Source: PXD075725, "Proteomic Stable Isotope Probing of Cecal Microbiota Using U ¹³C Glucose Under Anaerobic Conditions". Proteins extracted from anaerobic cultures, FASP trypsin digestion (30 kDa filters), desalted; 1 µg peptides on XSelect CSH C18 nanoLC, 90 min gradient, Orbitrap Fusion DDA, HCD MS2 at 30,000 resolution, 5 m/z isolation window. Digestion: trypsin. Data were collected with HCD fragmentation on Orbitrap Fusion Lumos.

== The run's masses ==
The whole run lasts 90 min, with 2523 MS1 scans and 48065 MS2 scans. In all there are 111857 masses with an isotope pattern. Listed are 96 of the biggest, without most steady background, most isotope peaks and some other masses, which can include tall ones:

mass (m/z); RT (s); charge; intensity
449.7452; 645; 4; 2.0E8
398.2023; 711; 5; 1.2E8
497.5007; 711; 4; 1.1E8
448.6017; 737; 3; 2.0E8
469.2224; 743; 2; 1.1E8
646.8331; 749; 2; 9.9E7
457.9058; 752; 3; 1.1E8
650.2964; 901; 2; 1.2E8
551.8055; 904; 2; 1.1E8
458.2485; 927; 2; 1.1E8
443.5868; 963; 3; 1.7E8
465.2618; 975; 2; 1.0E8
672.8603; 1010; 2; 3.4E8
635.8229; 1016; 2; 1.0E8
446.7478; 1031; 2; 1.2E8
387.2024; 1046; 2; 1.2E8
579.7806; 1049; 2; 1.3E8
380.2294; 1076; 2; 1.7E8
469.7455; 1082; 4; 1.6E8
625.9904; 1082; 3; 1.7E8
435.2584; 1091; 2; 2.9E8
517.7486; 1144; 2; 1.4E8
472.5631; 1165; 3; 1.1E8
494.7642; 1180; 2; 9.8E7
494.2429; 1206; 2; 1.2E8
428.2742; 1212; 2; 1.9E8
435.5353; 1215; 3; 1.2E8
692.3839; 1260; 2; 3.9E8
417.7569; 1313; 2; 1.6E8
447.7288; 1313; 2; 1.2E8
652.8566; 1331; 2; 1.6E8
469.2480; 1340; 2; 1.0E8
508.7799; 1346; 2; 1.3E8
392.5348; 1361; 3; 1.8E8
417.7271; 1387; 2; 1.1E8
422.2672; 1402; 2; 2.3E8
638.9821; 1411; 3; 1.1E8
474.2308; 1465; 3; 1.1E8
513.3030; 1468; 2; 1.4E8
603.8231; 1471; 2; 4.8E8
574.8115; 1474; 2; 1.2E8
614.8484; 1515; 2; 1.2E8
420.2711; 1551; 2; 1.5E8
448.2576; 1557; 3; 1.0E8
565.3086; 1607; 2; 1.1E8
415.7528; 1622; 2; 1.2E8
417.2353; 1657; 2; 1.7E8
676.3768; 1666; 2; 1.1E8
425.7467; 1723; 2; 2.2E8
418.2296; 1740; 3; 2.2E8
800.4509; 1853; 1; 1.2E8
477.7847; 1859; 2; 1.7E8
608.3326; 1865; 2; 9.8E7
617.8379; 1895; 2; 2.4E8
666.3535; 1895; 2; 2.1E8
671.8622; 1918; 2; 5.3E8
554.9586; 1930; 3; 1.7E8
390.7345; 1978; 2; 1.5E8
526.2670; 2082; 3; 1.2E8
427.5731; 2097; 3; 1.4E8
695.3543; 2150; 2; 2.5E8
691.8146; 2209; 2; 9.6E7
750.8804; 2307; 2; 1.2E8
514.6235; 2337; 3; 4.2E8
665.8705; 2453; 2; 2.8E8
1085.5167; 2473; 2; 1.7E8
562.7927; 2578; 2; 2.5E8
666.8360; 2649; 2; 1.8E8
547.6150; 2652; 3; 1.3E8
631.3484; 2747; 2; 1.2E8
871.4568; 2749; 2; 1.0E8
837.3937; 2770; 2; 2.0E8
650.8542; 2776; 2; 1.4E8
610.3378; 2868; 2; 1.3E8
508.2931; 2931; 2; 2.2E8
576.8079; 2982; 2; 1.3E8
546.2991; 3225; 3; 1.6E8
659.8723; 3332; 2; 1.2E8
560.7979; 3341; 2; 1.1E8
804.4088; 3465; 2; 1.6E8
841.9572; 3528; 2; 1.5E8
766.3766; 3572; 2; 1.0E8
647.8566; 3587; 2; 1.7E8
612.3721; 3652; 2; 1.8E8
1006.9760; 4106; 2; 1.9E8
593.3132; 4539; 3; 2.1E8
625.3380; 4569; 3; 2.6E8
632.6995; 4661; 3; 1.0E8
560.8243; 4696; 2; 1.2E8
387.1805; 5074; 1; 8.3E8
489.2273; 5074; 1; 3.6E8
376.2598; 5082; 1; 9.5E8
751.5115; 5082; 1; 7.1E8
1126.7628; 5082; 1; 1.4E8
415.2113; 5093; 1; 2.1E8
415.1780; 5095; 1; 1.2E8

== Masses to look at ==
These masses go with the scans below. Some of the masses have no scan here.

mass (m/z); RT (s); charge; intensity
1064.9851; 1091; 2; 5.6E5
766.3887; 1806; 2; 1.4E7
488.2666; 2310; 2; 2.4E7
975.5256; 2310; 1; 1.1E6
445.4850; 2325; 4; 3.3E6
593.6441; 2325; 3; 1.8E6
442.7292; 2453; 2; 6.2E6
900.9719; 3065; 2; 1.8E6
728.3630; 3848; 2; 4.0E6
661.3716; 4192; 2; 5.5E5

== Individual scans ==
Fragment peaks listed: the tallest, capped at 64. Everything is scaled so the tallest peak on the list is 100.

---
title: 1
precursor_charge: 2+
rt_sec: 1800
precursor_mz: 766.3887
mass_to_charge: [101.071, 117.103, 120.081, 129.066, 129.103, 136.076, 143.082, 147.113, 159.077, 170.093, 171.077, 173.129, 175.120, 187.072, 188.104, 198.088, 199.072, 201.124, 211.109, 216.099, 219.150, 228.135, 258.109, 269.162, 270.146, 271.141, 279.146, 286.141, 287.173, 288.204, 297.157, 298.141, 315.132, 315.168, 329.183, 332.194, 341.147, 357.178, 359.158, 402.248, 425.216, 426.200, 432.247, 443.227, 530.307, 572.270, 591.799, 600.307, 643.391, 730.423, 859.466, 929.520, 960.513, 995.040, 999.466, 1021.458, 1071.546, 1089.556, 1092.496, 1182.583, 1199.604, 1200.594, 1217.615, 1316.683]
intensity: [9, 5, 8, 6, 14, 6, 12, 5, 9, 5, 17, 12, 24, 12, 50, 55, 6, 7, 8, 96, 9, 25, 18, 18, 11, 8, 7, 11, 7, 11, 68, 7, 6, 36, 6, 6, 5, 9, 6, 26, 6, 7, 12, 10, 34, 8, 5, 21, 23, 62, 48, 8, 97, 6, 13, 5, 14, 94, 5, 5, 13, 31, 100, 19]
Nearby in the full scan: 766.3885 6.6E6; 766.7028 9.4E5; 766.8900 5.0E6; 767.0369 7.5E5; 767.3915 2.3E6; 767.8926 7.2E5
First choice: NTVQETESLQNLR
Estimated confidence: 99%
Peaks accounted for:
175.120: y1
288.204: y2
402.248: y3
530.307: y4
643.391: y5
730.423: y6
859.466: y7
960.513: y8
1089.556: y9
1217.615: y10
1316.683: y11
216.099: b2
315.168: b3
443.227: b4
572.270: b5
1071.546: y9-H2O
1199.604: y10-H2O
1200.594: y10-NH3
600.307: y10-H2O²⁺
198.088: b2-H2O
199.072: b2-NH3
297.157: b3-H2O
298.141: b3-NH3
425.216: b4-H2O
426.200: b4-NH3
188.104: a2
287.173: a3
173.129: internal TV-CO
201.124: internal TV
228.135: internal VQ
258.109: internal QE
329.183: internal TVQ
341.147: internal QET-H2O
357.178: internal VQE
359.158: internal QET
101.071: immonium Q

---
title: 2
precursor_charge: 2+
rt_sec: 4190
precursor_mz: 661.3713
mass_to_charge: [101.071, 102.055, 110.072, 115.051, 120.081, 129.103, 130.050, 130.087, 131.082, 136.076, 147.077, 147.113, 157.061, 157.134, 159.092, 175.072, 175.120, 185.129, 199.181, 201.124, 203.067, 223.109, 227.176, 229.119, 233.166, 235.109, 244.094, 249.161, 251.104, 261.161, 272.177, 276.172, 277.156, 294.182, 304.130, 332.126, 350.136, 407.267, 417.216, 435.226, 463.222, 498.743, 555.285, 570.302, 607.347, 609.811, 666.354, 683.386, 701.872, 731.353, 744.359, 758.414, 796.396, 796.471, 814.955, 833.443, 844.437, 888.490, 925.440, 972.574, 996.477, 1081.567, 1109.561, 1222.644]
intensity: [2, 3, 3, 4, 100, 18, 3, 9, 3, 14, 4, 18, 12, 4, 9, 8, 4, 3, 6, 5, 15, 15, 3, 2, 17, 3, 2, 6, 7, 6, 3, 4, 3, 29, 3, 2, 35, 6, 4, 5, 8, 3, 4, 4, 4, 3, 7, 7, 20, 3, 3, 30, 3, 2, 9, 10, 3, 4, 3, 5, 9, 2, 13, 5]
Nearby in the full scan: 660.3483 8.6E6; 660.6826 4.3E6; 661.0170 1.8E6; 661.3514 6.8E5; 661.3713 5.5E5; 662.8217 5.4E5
First choice: SYVSDIILNGIK
Estimated confidence: 35%
Other contenders: TSLQILGSDLFK [10%]; something else [55%]
The fragments do not clearly separate these candidates.
Peaks accounted for (top candidate):
147.113: y1
972.574: y9
251.104: b2
129.103: y1-H2O
130.087: y1-NH3
223.109: a2
136.076: immonium Y
Probably mixed in: SDFIIAINRDPEAEIFK (3+), giving b2 203.067, y2 294.182, b3 350.136, y3 407.267, b4 463.222, y5 607.347, y7 833.443

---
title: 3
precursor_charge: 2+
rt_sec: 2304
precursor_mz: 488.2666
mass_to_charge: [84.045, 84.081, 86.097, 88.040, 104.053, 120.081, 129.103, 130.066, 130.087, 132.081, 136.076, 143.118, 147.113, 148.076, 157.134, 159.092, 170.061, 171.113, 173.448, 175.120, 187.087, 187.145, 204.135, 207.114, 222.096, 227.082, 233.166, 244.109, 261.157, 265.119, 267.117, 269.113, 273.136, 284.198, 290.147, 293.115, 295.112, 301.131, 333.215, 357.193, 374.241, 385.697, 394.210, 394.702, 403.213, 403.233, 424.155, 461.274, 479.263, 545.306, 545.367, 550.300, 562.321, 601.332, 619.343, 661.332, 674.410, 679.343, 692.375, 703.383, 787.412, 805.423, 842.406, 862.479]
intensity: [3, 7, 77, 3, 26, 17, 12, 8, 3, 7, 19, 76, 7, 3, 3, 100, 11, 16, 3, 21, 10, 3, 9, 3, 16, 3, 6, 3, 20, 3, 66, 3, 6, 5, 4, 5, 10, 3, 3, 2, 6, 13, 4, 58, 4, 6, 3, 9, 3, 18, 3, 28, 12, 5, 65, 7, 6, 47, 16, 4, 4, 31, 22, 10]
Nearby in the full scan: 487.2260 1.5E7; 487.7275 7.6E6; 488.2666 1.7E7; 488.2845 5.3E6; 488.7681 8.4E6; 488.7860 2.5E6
First choice: GLWGTSIGGK
Estimated confidence: 99%
Peaks accounted for:
147.113: y1
204.135: y2
261.157: y3
374.241: y4
461.274: y5
562.321: y6
619.343: y7
805.423: y8
403.213: y8²⁺
171.113: b2
357.193: b3
129.103: y1-H2O
130.087: y1-NH3
601.332: y7-H2O
787.412: y8-H2O
394.210: y8-H2O²⁺
394.702: y8-NH3²⁺
143.118: a2
479.263: parent-H2O²⁺
244.109: internal WG
84.081: immonium K-NH3
86.097: immonium L/I
159.092: immonium W

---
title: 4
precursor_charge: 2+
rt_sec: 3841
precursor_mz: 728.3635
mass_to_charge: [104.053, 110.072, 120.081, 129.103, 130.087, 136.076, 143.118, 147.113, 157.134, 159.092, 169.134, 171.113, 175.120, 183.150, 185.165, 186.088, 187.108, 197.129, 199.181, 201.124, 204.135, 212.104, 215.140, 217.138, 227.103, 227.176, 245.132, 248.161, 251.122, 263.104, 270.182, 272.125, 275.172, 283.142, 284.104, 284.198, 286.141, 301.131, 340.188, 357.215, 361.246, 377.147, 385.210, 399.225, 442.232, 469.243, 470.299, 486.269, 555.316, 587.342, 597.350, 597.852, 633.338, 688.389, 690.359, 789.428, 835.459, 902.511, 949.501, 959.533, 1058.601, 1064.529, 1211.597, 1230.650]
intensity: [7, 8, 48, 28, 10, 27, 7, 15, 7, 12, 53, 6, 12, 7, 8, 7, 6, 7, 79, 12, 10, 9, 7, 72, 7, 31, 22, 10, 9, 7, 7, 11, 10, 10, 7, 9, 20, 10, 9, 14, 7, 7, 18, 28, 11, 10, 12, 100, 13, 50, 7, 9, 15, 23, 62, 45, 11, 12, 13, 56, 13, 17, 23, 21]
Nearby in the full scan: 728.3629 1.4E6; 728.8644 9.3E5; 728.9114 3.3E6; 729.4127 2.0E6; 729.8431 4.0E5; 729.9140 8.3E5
First choice: IMFDNFTPELTK
Estimated confidence: 99%
Peaks accounted for:
147.113: y1
248.161: y2
361.246: y3
587.342: y5
688.389: y6
835.459: y7
949.501: y8
1064.529: y9
1211.597: y10
245.132: b2
129.103: y1-H2O
130.087: y1-NH3
217.138: a2
340.188: internal PEL
377.147: internal FDN
104.053: immonium M
120.081: immonium F

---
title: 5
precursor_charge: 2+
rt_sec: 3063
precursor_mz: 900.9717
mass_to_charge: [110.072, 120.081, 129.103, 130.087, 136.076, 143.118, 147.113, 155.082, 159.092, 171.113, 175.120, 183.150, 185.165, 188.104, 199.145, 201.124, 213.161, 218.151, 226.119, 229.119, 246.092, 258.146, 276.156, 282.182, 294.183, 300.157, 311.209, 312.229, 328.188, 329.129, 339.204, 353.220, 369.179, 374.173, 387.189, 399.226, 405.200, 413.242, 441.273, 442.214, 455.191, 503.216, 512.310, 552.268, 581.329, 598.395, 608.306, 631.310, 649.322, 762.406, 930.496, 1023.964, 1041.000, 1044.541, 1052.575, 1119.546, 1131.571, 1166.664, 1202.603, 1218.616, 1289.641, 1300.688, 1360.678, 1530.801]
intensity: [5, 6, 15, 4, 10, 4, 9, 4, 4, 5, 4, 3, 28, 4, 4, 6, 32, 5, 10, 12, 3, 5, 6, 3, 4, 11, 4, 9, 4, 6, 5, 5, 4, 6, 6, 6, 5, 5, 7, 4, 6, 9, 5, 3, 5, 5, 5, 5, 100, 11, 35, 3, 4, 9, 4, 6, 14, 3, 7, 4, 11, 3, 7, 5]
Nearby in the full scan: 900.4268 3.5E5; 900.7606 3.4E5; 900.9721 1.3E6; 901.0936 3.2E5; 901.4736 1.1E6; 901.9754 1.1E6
First choice: IVVEASASNPALPFEEK
Estimated confidence: 99%
Peaks accounted for:
147.113: y1
276.156: y2
405.200: y3
552.268: y4
649.322: y5
762.406: y6
930.496: y8
1044.541: y9
1131.571: y10
1202.603: y11
1289.641: y12
1360.678: y13
213.161: b2
312.229: b3
441.273: b4
512.310: b5
129.103: y1-H2O
130.087: y1-NH3
258.146: y2-H2O
387.189: y3-H2O
631.310: y5-H2O
581.329: b6-H2O
185.165: a2
199.145: internal VV
201.124: internal VE-CO
229.119: internal VE
282.182: internal PAL
300.157: internal VEA
328.188: internal VVE
374.173: internal PFE
399.226: internal VVEA
503.216: internal PFEE
120.081: immonium F

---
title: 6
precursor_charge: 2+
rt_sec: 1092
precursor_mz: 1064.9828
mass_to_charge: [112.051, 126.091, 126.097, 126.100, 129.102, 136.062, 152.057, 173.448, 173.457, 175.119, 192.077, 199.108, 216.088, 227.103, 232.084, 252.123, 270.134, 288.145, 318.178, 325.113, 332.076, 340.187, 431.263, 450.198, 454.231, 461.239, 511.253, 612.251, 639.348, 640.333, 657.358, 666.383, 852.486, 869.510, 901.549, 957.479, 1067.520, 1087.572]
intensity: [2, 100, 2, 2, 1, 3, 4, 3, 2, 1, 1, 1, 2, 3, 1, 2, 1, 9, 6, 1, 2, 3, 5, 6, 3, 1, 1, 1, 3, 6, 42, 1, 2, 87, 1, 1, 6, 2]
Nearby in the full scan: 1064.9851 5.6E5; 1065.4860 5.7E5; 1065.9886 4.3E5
First choice: no confident match

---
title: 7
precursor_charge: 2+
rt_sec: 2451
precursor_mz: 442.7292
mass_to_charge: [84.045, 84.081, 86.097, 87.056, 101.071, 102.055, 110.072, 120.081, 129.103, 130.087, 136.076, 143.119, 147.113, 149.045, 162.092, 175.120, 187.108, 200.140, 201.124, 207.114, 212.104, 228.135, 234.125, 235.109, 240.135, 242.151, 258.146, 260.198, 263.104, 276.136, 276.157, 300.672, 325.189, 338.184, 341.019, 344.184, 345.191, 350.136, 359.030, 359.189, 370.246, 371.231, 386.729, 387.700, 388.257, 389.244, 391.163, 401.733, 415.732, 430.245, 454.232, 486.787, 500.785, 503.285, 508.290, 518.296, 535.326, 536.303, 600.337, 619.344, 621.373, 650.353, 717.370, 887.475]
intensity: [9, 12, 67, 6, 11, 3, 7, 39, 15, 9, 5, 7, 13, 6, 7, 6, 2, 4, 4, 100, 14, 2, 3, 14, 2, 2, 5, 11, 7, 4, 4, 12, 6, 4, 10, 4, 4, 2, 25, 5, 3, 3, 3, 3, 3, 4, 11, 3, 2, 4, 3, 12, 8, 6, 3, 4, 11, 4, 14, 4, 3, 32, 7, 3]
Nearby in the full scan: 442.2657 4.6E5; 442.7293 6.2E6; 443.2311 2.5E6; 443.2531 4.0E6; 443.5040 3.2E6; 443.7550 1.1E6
First choice: SFDFQLK
Estimated confidence: 98%
Peaks accounted for:
147.113: y1
260.198: y2
388.257: y3
535.326: y4
650.353: y5
235.109: b2
350.136: b3
129.103: y1-H2O
130.087: y1-NH3
370.246: y3-H2O
371.231: y3-NH3
518.296: y4-NH3
207.114: a2
242.151: internal QL
263.104: internal FD
276.136: internal FQ
391.163: internal DFQ
84.045: immonium Q-NH3
84.081: immonium K-NH3
86.097: immonium L/I
101.071: immonium Q
120.081: immonium F
Probably mixed in: ISHIEHIGIAVPNLEK (4+), giving b2 201.124, y2 276.157, b3 338.184, y3 389.244, y4 503.285, y5 600.337, b6 717.370, b8 887.475

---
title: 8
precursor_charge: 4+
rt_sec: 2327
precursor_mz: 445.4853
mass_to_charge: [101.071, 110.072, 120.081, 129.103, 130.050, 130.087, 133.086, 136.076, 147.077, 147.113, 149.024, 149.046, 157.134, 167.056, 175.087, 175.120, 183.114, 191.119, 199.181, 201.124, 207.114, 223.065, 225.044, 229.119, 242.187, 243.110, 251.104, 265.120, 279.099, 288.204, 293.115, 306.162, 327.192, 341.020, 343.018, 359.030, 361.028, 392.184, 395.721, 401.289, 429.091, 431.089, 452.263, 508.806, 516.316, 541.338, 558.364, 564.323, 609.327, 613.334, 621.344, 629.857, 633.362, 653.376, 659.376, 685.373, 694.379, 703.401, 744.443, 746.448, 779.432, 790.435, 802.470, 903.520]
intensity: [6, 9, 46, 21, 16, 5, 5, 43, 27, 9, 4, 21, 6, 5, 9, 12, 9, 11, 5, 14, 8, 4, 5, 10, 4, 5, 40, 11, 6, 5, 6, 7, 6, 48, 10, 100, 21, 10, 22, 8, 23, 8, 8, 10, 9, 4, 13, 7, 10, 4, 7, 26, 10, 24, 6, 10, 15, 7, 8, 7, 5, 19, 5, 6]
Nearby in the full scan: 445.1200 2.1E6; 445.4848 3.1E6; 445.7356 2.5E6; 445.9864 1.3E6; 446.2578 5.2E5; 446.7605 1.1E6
First choice: LDYEGGQLIHHDILR
Estimated confidence: 99%
Peaks accounted for:
175.120: y1
288.204: y2
401.289: y3
516.316: y4
653.376: y5
327.192: y5²⁺
790.435: y6
395.721: y6²⁺
903.520: y7
452.263: y7²⁺
508.806: y8²⁺
629.857: y11²⁺
694.379: y12²⁺
229.119: b2
392.184: b3
564.323: y9-NH3²⁺
621.344: y11-NH3²⁺
685.373: y12-H2O²⁺
201.124: a2
243.110: internal GGQ
101.071: immonium Q
110.072: immonium H
136.076: immonium Y

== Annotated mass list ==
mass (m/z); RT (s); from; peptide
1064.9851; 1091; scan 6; unassigned
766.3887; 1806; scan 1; NTVQETESLQNLR
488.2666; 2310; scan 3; GLWGTSIGGK
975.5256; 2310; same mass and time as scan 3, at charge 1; GLWGTSIGGK
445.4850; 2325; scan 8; LDYEGGQLIHHDILR
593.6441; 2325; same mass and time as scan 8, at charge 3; LDYEGGQLIHHDILR
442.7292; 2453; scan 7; SFDFQLK
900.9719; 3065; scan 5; IVVEASASNPALPFEEK
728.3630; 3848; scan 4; IMFDNFTPELTK
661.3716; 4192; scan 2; SYVSDIILNGIK (only a guess)